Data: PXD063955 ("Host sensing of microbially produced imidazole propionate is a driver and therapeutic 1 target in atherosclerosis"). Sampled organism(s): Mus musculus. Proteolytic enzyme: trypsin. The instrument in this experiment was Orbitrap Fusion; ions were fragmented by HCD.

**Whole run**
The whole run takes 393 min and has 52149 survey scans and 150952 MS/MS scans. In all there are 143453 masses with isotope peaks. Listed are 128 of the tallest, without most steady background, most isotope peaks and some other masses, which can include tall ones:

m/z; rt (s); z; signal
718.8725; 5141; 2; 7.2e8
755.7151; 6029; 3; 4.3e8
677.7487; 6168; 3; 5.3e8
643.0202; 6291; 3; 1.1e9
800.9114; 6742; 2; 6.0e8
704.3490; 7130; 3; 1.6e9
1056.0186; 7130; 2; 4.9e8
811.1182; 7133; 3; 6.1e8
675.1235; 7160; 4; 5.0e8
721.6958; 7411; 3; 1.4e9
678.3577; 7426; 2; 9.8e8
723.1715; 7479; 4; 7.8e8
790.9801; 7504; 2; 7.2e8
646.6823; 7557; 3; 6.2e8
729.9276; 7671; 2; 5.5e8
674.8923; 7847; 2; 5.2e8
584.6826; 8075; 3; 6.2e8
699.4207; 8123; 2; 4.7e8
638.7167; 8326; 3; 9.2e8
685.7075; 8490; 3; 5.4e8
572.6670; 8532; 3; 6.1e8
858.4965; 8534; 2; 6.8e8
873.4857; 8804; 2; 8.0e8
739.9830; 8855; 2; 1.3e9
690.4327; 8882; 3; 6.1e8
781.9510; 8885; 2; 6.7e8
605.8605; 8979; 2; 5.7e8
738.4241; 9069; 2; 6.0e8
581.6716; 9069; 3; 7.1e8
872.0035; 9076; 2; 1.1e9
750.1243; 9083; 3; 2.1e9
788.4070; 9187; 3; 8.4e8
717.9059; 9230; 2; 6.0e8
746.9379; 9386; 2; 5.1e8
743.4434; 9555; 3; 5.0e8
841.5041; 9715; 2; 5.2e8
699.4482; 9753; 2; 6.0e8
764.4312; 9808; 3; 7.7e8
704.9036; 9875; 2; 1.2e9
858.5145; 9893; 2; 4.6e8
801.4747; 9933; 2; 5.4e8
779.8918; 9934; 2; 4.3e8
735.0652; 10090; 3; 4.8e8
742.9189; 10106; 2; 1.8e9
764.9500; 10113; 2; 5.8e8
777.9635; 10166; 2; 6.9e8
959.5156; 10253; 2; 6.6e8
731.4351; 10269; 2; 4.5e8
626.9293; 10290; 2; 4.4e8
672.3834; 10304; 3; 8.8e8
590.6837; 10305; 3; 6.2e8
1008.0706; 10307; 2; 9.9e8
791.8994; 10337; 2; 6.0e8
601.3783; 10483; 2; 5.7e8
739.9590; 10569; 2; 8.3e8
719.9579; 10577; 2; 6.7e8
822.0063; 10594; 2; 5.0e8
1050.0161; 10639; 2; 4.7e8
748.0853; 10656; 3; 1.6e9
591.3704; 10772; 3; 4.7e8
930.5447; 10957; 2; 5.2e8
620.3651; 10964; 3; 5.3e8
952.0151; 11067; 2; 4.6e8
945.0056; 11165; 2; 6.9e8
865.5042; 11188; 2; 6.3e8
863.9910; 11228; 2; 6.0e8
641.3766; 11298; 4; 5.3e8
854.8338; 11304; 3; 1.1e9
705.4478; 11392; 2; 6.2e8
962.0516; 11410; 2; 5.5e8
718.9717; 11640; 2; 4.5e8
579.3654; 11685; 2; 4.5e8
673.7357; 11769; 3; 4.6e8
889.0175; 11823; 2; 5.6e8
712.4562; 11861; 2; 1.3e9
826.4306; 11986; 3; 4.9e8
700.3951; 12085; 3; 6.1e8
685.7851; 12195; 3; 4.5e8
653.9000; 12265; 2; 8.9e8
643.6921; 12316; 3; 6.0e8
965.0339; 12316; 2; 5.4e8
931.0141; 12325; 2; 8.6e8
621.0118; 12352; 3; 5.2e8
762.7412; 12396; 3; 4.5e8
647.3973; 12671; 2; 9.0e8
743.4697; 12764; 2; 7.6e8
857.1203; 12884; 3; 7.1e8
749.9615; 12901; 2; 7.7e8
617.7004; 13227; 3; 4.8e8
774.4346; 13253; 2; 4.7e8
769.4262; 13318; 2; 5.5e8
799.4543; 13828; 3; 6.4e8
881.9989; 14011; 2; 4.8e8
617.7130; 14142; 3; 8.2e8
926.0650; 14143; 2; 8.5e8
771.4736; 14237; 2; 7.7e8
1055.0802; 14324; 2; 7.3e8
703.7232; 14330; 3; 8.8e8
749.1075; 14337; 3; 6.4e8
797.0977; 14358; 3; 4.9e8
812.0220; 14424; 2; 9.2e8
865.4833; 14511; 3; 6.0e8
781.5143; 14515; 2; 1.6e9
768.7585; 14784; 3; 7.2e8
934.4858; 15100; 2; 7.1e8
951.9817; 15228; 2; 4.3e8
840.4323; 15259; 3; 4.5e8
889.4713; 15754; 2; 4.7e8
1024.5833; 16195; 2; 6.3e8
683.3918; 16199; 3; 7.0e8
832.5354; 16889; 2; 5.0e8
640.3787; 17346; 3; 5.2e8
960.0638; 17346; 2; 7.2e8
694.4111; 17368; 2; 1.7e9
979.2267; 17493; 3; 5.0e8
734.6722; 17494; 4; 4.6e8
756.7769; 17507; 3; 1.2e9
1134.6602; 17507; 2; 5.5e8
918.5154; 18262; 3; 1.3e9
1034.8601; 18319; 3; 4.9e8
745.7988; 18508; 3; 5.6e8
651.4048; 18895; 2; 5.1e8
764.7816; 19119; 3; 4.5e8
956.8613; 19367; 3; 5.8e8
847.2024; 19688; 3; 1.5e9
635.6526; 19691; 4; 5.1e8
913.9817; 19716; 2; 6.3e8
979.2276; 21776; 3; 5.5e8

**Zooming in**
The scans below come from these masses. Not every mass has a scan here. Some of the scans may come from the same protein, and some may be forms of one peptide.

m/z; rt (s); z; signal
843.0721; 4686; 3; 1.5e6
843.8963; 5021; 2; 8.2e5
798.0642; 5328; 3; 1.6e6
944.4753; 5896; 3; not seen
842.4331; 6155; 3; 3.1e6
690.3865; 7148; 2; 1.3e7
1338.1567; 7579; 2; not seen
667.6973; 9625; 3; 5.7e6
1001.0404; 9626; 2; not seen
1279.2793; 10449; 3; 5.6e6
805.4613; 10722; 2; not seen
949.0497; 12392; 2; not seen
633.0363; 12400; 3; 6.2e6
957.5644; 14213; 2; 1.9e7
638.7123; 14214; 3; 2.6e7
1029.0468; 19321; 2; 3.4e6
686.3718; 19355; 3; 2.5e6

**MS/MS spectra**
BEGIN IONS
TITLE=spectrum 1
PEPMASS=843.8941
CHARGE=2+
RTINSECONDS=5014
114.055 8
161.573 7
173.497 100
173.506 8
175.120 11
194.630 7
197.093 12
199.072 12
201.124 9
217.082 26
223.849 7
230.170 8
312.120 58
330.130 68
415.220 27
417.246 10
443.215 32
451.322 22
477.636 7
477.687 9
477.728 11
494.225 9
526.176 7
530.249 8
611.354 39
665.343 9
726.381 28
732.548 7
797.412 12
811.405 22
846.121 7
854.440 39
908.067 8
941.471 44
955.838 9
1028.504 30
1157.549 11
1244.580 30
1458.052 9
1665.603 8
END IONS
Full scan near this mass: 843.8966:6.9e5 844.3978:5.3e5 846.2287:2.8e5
Top candidate: (+42.01)-ATDISESSGADC(+57.02)K(+304.21) 99%
Protein: Density-regulated protein (Denr, Q9CQJ6)
Fragment annotation:
114.055: b(1)
197.093: b(2)-18
199.072: int. TD-18
201.124: int. IS
217.082: int. TD
312.120: b(3)-18
330.130: b(3)
415.220: a(4)
443.215: b(4)
451.322: y(1)
530.249: b(5)
611.354: y(2)
726.381: y(3)
797.412: y(4)
854.440: y(5)
941.471: y(6)
1028.504: y(7)
1157.549: y(8)
1244.580: y(9)

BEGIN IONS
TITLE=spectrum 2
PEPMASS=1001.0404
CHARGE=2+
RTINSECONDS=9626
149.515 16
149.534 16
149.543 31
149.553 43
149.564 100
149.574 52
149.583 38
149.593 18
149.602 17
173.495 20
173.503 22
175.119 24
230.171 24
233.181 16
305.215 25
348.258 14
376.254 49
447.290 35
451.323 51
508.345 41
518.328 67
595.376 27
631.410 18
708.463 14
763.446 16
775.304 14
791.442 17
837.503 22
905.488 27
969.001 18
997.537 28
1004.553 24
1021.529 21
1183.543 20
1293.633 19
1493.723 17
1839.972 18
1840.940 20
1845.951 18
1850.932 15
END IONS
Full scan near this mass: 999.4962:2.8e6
Top candidate: (+304.21)-AAALC(+57.02)NVC(+57.02)ELSGK(+304.21) 99%
Protein: Trafficking protein particle complex subunit 11 (Trappc11, B2RXC1)
Fragment annotation:
305.215: intact tag
348.258: a(1)
376.254: b(1)
447.290: b(2)
451.323: y(1)
508.345: y(2)
518.328: b(3)
595.376: y(3)
631.410: b(4)
708.463: y(4)
763.446: a(5)
791.442: b(5)
837.503: y(5)
905.488: b(6)
997.537: y(6)
1004.553: b(7)
1293.633: b(9)

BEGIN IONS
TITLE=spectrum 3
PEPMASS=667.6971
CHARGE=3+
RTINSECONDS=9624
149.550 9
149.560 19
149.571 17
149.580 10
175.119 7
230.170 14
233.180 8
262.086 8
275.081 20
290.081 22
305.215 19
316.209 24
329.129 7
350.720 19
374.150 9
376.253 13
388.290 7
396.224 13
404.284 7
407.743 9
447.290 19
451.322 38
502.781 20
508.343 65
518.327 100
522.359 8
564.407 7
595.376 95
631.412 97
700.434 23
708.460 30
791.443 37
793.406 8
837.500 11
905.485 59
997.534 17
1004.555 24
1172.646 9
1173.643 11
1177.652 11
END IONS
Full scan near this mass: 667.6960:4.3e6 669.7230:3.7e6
The same neutral mass as scan 2, at another charge and at about the same time. Recurring here: that scan's b(6), b(7), y(1), y(2), y(3), y(4), y(5) and y(6).
Top candidate: (+304.21)-AAALC(+57.02)NVC(+57.02)ELSGK(+304.21) 99%
Protein: Trafficking protein particle complex subunit 11 (Trappc11, B2RXC1)
Fragment annotation:
262.086: int. C(+57.02)E-28
275.081: int. C(+57.02)N
290.081: int. C(+57.02)E
305.215: intact tag
374.150: int. C(+57.02)NV
376.253: b(1)
447.290: b(2)
451.322: y(1)
508.343: y(2)
518.327: b(3)
595.376: y(3)
631.412: b(4)
708.460: y(4)
791.443: b(5)
837.500: y(5)
905.485: b(6)
997.534: y(6)
1004.555: b(7)

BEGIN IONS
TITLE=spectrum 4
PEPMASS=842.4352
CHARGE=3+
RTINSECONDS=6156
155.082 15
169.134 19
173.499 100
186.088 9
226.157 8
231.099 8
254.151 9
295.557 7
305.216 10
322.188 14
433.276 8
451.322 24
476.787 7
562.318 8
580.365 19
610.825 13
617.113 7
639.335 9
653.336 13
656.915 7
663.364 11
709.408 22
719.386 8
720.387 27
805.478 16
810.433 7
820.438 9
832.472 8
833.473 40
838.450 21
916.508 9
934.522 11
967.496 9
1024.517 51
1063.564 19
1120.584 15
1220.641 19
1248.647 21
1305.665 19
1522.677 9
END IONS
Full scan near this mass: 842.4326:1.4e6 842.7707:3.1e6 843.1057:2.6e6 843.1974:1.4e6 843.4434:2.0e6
Top candidate: (+304.21)-QETGITEGQGPVGEEEEK(+304.21) 99%
Protein: Density-regulated protein (Denr, Q9CQJ6)
Fragment annotation:
155.082: int. GP
186.088: int. GQ
231.099: int. ET
254.151: int. GPV
305.216: intact tag
433.276: b(1)
451.322: y(1)
562.318: b(2)
580.365: y(2)
610.825: y(8)^2
639.335: y(9)^2
663.364: b(3)
709.408: y(3)
720.387: b(4)
805.478: a(5)
820.438: y(4)-18
833.473: b(5)
838.450: y(4)
916.508: b(6)-18
934.522: b(6)
967.496: y(5)
1024.517: y(6)
1063.564: b(7)
1120.584: b(8)
1220.641: y(8)
1248.647: b(9)
1305.665: b(10)

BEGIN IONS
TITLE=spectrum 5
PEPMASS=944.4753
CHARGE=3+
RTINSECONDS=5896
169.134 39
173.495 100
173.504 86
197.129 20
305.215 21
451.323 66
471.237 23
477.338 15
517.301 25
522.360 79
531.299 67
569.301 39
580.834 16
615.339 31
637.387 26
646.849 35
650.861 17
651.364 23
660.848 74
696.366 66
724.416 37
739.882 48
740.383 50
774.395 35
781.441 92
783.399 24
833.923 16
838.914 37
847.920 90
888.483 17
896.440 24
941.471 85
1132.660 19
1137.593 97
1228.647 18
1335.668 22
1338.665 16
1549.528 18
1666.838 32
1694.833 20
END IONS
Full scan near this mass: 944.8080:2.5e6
Top candidate: (+304.21)-RAQAGLC(+57.02)VC(+57.02)ASSEPVC(+57.02)GSDAK(+304.21) 99%
Protein: Serine protease HTRA1 (Htra1, Q9R118)
Fragment annotation:
169.134: int. PV-28
197.129: int. PV
305.215: intact tag
451.323: y(1)
471.237: y(6)^2
522.360: y(2)
531.299: b(7)^2
569.301: y(8)^2
580.834: b(8)^2
637.387: y(3)
660.848: b(9)^2
696.366: b(10)^2
724.416: y(4)
739.882: b(11)^2
740.383: b(11)^2 isotope
774.395: b(12)-18^2
781.441: y(5)
783.399: b(12)^2
838.914: b(13)-18^2
847.920: b(13)^2
896.440: b(14)^2
941.471: y(6)
1137.593: y(8)
1335.668: y(10)-18
1666.838: a(13)
1694.833: b(13)

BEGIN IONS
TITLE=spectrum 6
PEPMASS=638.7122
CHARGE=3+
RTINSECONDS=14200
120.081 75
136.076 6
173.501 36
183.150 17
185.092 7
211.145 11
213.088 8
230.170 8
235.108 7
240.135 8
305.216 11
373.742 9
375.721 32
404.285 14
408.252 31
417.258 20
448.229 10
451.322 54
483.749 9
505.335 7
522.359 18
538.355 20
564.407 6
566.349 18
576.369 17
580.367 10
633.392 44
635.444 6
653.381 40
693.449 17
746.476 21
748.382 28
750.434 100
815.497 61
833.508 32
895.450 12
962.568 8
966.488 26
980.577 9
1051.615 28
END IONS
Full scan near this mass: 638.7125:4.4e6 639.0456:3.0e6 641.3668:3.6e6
Top candidate: (+304.21)-VTAGISFAIPSDK(+304.21) 99%
Protein: Serine protease HTRA1 (Htra1, Q9R118)
Fragment annotation:
120.081: immonium F
183.150: int. IP-28
185.092: int. PS
211.145: int. IP
235.108: int. SF
305.216: intact tag
375.721: y(4)^2
404.285: b(1)
451.322: y(1)
505.335: b(2)
566.349: y(2)
576.369: b(3)
633.392: b(4)
653.381: y(3)
746.476: b(5)
750.434: y(4)
815.497: b(6)-18
833.508: b(6)
962.568: b(7)-18
980.577: b(7)
1051.615: b(8)

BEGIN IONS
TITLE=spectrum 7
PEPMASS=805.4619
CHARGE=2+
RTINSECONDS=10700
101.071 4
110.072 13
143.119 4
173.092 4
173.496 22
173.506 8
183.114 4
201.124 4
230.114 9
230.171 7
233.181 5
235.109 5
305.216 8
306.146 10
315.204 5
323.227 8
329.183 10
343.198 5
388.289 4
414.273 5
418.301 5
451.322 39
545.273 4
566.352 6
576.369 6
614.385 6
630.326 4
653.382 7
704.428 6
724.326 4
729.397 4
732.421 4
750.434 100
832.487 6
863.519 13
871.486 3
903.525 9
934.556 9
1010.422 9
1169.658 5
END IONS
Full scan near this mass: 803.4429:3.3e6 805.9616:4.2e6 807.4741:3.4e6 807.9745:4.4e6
Compared with scan 6, this peptide measures about 304.21 Da lighter. The peaks in common include that scan's y(1), y(2), y(3) and y(4). Shifted by that mass: scan 6's b(2) to 201.124, b(4) to 329.183.
Top candidate: VTAGISFAIPSDK(+304.21) 99%
Protein: Serine protease HTRA1 (Htra1, Q9R118)
Fragment annotation:
173.092: int. TA
183.114: b(2)-18
201.124: b(2)
230.114: int. TAG
235.109: int. SF
305.216: intact tag
306.146: int. SFA
329.183: b(4)
343.198: int. TAGI
451.322: y(1)
566.352: y(2)
653.382: y(3)
729.397: b(8)-18
732.421: y(4)-18
750.434: y(4)
863.519: y(5)
934.556: y(6)

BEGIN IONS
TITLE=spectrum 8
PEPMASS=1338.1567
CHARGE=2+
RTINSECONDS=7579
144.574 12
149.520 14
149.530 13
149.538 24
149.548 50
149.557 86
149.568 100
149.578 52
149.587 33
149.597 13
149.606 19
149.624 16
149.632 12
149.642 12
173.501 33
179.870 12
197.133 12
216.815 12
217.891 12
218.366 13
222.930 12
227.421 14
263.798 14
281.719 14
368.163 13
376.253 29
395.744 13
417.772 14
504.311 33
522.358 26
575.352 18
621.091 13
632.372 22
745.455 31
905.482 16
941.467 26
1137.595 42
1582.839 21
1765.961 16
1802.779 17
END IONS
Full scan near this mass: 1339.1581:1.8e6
Relative to scan 5, the neutral mass is about 156.11 Da lighter. The peaks in common include scan 5's y(2), y(6) and y(8).
Top candidate: (+304.21)-AQAGLC(+57.02)VC(+57.02)ASSEPVC(+57.02)GSDAK(+304.21) 90%
Protein: Serine protease HTRA1 (Htra1, Q9R118)
Fragment annotation:
376.253: b(1)
504.311: b(2)
522.358: y(2)
575.352: b(3)
632.372: b(4)
745.455: b(5)
905.482: b(6)
941.467: y(6)
1137.595: y(8)

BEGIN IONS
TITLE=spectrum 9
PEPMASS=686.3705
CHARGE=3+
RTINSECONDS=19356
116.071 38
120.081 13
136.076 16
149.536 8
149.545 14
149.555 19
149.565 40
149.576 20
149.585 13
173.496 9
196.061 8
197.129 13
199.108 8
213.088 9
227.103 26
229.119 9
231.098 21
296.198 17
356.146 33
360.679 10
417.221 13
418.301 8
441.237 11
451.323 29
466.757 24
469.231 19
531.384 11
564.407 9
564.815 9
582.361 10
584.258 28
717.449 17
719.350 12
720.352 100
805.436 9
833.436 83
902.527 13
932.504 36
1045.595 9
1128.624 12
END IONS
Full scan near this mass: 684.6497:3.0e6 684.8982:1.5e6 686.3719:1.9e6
Top candidate: (+304.21)-GNEDIVITVIPEEIDP 90%
Protein: Serine protease HTRA1 (Htra1, Q9R118)
Fragment annotation:
116.071: y(1)
199.108: int. PE-28
213.088: y(2)-18
227.103: int. PE
229.119: int. DI
231.098: y(2)
356.146: int. PEE
469.231: int. IPEE
584.258: y(5)-18
720.352: b(4)
805.436: a(5)
833.436: b(5)
932.504: b(6)
1045.595: b(7)
1128.624: b(8)-18

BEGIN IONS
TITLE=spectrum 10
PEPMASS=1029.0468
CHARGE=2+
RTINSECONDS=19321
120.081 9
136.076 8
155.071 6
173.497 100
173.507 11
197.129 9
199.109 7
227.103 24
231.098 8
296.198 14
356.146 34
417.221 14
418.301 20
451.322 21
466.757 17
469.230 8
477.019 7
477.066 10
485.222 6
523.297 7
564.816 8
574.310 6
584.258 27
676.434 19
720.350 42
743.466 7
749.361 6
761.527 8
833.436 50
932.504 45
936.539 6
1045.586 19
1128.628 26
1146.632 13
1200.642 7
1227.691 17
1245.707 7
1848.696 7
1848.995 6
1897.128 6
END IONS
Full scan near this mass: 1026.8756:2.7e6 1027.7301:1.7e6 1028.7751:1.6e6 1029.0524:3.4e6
Same neutral mass as scan 9, at another charge. Shared peaks include scan 9's b(4), b(5), b(6), b(7) and y(2).
Top candidate: (+304.21)-GNEDIVITVIPEEIDP 90%
Protein: Serine protease HTRA1 (Htra1, Q9R118)
Fragment annotation:
231.098: y(2)
356.146: int. PEE
469.230: int. IPEE
584.258: y(5)-18
720.350: b(4)
833.436: b(5)
932.504: b(6)
1045.586: b(7)
1128.628: b(8)-18
1146.632: b(8)
1227.691: b(9)-18
1245.707: b(9)

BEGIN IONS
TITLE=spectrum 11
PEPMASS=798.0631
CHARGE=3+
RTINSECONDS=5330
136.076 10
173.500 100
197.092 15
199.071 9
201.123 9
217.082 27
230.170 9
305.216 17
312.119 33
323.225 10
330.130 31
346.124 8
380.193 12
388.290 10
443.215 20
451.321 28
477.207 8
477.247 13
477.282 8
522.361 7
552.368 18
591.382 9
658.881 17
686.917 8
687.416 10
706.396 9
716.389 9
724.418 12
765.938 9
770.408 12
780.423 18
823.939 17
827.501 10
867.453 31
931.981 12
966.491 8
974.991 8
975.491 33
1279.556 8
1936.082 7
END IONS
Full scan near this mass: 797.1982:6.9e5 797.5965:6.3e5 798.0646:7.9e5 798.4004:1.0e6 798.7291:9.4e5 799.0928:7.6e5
Against scan 1, the neutral mass is about 705.39 Da heavier. Shared peaks include scan 1's b(3), b(4) and y(1).
Top candidate: (+42.01)-ATDISESSGADC(+57.02)K(+304.21)GDTK(+304.21) 99%
Protein: Density-regulated protein (Denr, Q9CQJ6)
Fragment annotation:
197.092: b(2)-18
199.071: int. TD-18
201.123: int. IS
217.082: int. TD
305.216: intact tag
312.119: b(3)-18
330.130: b(3)
443.215: b(4)
451.321: y(1)
552.368: y(2)
658.881: y(6)^2
716.389: y(7)^2
724.418: y(4)
780.423: y(9)^2
823.939: y(10)^2
867.453: y(11)^2
931.981: y(12)^2
966.491: y(13)-18^2
975.491: y(13)^2

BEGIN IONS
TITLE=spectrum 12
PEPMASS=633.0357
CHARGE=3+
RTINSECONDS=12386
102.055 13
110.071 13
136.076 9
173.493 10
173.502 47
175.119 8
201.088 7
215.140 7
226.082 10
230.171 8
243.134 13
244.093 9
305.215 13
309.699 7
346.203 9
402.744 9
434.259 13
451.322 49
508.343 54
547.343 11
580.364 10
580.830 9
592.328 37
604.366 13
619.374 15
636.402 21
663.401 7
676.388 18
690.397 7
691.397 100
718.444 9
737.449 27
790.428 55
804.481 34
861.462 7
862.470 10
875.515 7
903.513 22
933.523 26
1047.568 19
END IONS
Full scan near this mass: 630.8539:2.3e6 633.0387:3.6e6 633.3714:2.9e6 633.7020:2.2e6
Top candidate: (+304.21)-ASEVLENLTQGK(+304.21) 99%
Protein: Trafficking protein particle complex subunit 11 (Trappc11, B2RXC1)
Fragment annotation:
102.055: immonium E
215.140: int. LT
226.082: int. EN-18
243.134: int. LE
244.093: int. EN
305.215: intact tag
451.322: y(1)
508.343: y(2)
592.328: b(3)
619.374: y(3)-17
636.402: y(3)
663.401: a(4)
691.397: b(4)
737.449: y(4)
804.481: b(5)
933.523: b(6)
1047.568: b(7)

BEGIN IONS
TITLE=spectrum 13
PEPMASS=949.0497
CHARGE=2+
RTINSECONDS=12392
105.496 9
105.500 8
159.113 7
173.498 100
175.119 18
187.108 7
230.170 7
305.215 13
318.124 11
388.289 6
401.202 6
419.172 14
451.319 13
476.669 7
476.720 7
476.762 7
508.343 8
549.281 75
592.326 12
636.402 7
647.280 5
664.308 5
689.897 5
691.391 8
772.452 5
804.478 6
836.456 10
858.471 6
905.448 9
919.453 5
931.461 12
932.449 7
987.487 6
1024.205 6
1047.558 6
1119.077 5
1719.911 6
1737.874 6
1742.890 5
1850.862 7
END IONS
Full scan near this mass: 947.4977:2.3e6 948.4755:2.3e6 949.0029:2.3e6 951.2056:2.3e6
Same neutral mass as scan 12, in a different charge state and at about the same time. The peaks in common include scan 12's b(3), b(4), b(5), b(7), y(1), y(2) and y(3).
Top candidate: (+304.21)-ASEVLENLTQGK(+304.21) 90%
Protein: Trafficking protein particle complex subunit 11 (Trappc11, B2RXC1)
Fragment annotation:
305.215: intact tag
451.319: y(1)
508.343: y(2)
592.326: b(3)
636.402: y(3)
691.391: b(4)
804.478: b(5)
1047.558: b(7)

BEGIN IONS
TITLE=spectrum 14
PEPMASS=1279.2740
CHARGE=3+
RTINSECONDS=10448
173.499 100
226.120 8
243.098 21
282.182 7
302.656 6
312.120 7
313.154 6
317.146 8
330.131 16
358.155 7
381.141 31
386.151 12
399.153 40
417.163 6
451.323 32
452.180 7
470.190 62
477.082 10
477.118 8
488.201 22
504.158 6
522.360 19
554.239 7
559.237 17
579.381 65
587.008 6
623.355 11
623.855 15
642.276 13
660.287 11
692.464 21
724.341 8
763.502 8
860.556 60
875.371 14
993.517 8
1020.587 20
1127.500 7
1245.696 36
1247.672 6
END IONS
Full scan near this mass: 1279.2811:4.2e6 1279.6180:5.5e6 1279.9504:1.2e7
Top candidate: (+42.01)-AESSAATQSPSVSSSSSGAEPSALGGGGGSPGAC(+57.02)PALGAK(+304.21) 90%
Protein: Reticulon-3 (Rtn3, Q9ES97)
Fragment annotation:
226.120: int. PGA
243.098: b(2)
282.182: int. PAL
312.120: b(3)-18
313.154: int. QSP
317.146: int. TQS
330.131: b(3)
386.151: int. PGAC(+57.02)
399.153: b(4)-18
417.163: b(4)
451.323: y(1)
470.190: b(5)-18
488.201: b(5)
522.360: y(2)
554.239: int. PGAC(+57.02)PA
559.237: b(6)
579.381: y(3)
623.355: y(10)^2
623.855: y(10)^2 isotope
642.276: b(7)-18
660.287: b(7)
692.464: y(4)
763.502: y(5)
860.556: y(6)
875.371: b(9)
1020.587: y(7)
1245.696: y(10)

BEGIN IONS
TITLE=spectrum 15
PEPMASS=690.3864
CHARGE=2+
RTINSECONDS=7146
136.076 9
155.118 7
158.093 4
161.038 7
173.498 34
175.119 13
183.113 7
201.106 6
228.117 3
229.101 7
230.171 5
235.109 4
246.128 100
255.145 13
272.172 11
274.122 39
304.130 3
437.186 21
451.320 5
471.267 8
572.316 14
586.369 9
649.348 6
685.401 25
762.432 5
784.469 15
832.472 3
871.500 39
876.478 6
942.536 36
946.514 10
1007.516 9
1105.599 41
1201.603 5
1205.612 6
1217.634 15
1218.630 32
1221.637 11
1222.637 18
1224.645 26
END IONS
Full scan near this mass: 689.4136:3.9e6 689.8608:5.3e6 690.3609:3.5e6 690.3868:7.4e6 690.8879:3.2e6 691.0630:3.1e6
Top candidate: (+304.21)-ENTLNMVVR 90%
Protein: Serine protease HTRA1 (Htra1, Q9R118)
Fragment annotation:
158.093: y(1)-17
175.119: y(1)
649.348: b(3)
762.432: b(4)
832.472: y(7)
876.478: b(5)
946.514: y(8)
1007.516: b(6)

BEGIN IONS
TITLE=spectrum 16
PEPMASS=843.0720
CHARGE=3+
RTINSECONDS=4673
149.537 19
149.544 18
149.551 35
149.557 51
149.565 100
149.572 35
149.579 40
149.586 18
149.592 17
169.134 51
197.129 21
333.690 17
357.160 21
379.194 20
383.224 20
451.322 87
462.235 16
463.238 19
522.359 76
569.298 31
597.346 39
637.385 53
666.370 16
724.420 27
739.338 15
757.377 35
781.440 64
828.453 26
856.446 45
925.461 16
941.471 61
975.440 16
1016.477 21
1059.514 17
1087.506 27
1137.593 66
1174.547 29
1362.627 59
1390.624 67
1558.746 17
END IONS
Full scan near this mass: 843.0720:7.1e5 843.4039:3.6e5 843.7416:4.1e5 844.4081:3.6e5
Compared with scan 5, the neutral mass is about 304.21 Da lighter. Shared peaks include scan 5's y(1), y(2), y(3), y(4), y(5), y(6), y(8) and y(8)^2. Shifted by that mass, divided by the ion's charge: scan 5's b(7)^2 to 379.194, b(13) to 1390.624.
Top candidate: RAQAGLC(+57.02)VC(+57.02)ASSEPVC(+57.02)GSDAK(+304.21) 99%
Protein: Serine protease HTRA1 (Htra1, Q9R118)
Fragment annotation:
169.134: int. PV-28
197.129: int. PV
357.160: int. PVC(+57.02)
379.194: b(7)^2
451.322: y(1)
462.235: y(6)-18^2
522.359: y(2)
569.298: y(8)^2
597.346: b(6)
637.385: y(3)
724.420: y(4)
757.377: b(7)
781.440: y(5)
828.453: a(8)
856.446: b(8)
941.471: y(6)
1016.477: b(9)
1059.514: a(10)
1087.506: b(10)
1137.593: y(8)
1174.547: b(11)
1362.627: a(13)
1390.624: b(13)

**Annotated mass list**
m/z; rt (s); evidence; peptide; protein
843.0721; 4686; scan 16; RAQAGLC(+57.02)VC(+57.02)ASSEPVC(+57.02)GSDAK(+304.21); Htra1
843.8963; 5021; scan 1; (+42.01)-ATDISESSGADC(+57.02)K(+304.21); Denr
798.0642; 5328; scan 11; (+42.01)-ATDISESSGADC(+57.02)K(+304.21)GDTK(+304.21); Denr
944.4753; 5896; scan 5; (+304.21)-RAQAGLC(+57.02)VC(+57.02)ASSEPVC(+57.02)GSDAK(+304.21); Htra1
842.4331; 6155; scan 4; (+304.21)-QETGITEGQGPVGEEEEK(+304.21); Denr
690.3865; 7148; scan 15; (+304.21)-ENTLNMVVR; Htra1
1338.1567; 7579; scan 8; (+304.21)-AQAGLC(+57.02)VC(+57.02)ASSEPVC(+57.02)GSDAK(+304.21); Htra1
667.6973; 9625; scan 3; (+304.21)-AAALC(+57.02)NVC(+57.02)ELSGK(+304.21); Trappc11
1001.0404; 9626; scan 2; (+304.21)-AAALC(+57.02)NVC(+57.02)ELSGK(+304.21); Trappc11
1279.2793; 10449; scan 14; (+42.01)-AESSAATQSPSVSSSSSGAEPSALGGGGGSPGAC(+57.02)PALGAK(+304.21); Rtn3
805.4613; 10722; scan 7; VTAGISFAIPSDK(+304.21); Htra1
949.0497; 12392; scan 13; (+304.21)-ASEVLENLTQGK(+304.21); Trappc11
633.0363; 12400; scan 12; (+304.21)-ASEVLENLTQGK(+304.21); Trappc11
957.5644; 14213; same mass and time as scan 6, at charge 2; (+304.21)-VTAGISFAIPSDK(+304.21); Htra1
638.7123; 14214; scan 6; (+304.21)-VTAGISFAIPSDK(+304.21); Htra1
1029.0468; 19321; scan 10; (+304.21)-GNEDIVITVIPEEIDP; Htra1
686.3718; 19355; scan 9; (+304.21)-GNEDIVITVIPEEIDP; Htra1

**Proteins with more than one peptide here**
- Scans 1, 4 and 11: 3 peptides of Density-regulated protein (Denr, Q9CQJ6). These scans cover residues 2-18 and 76-93 of its 198 residues.
- Scans 2, 3, 12 and 13: 2 peptides of Trafficking protein particle complex subunit 11 (Trappc11, B2RXC1). These scans cover residues 158-170 and 645-656 of its 1133 residues.
- Scans 5, 6, 7, 8, 9, 10, 15 and 16: 5 peptides of Serine protease HTRA1 (Htra1, Q9R118). These scans cover residues 104-124, 347-359, 455-463 and 465-480 of its 480 residues.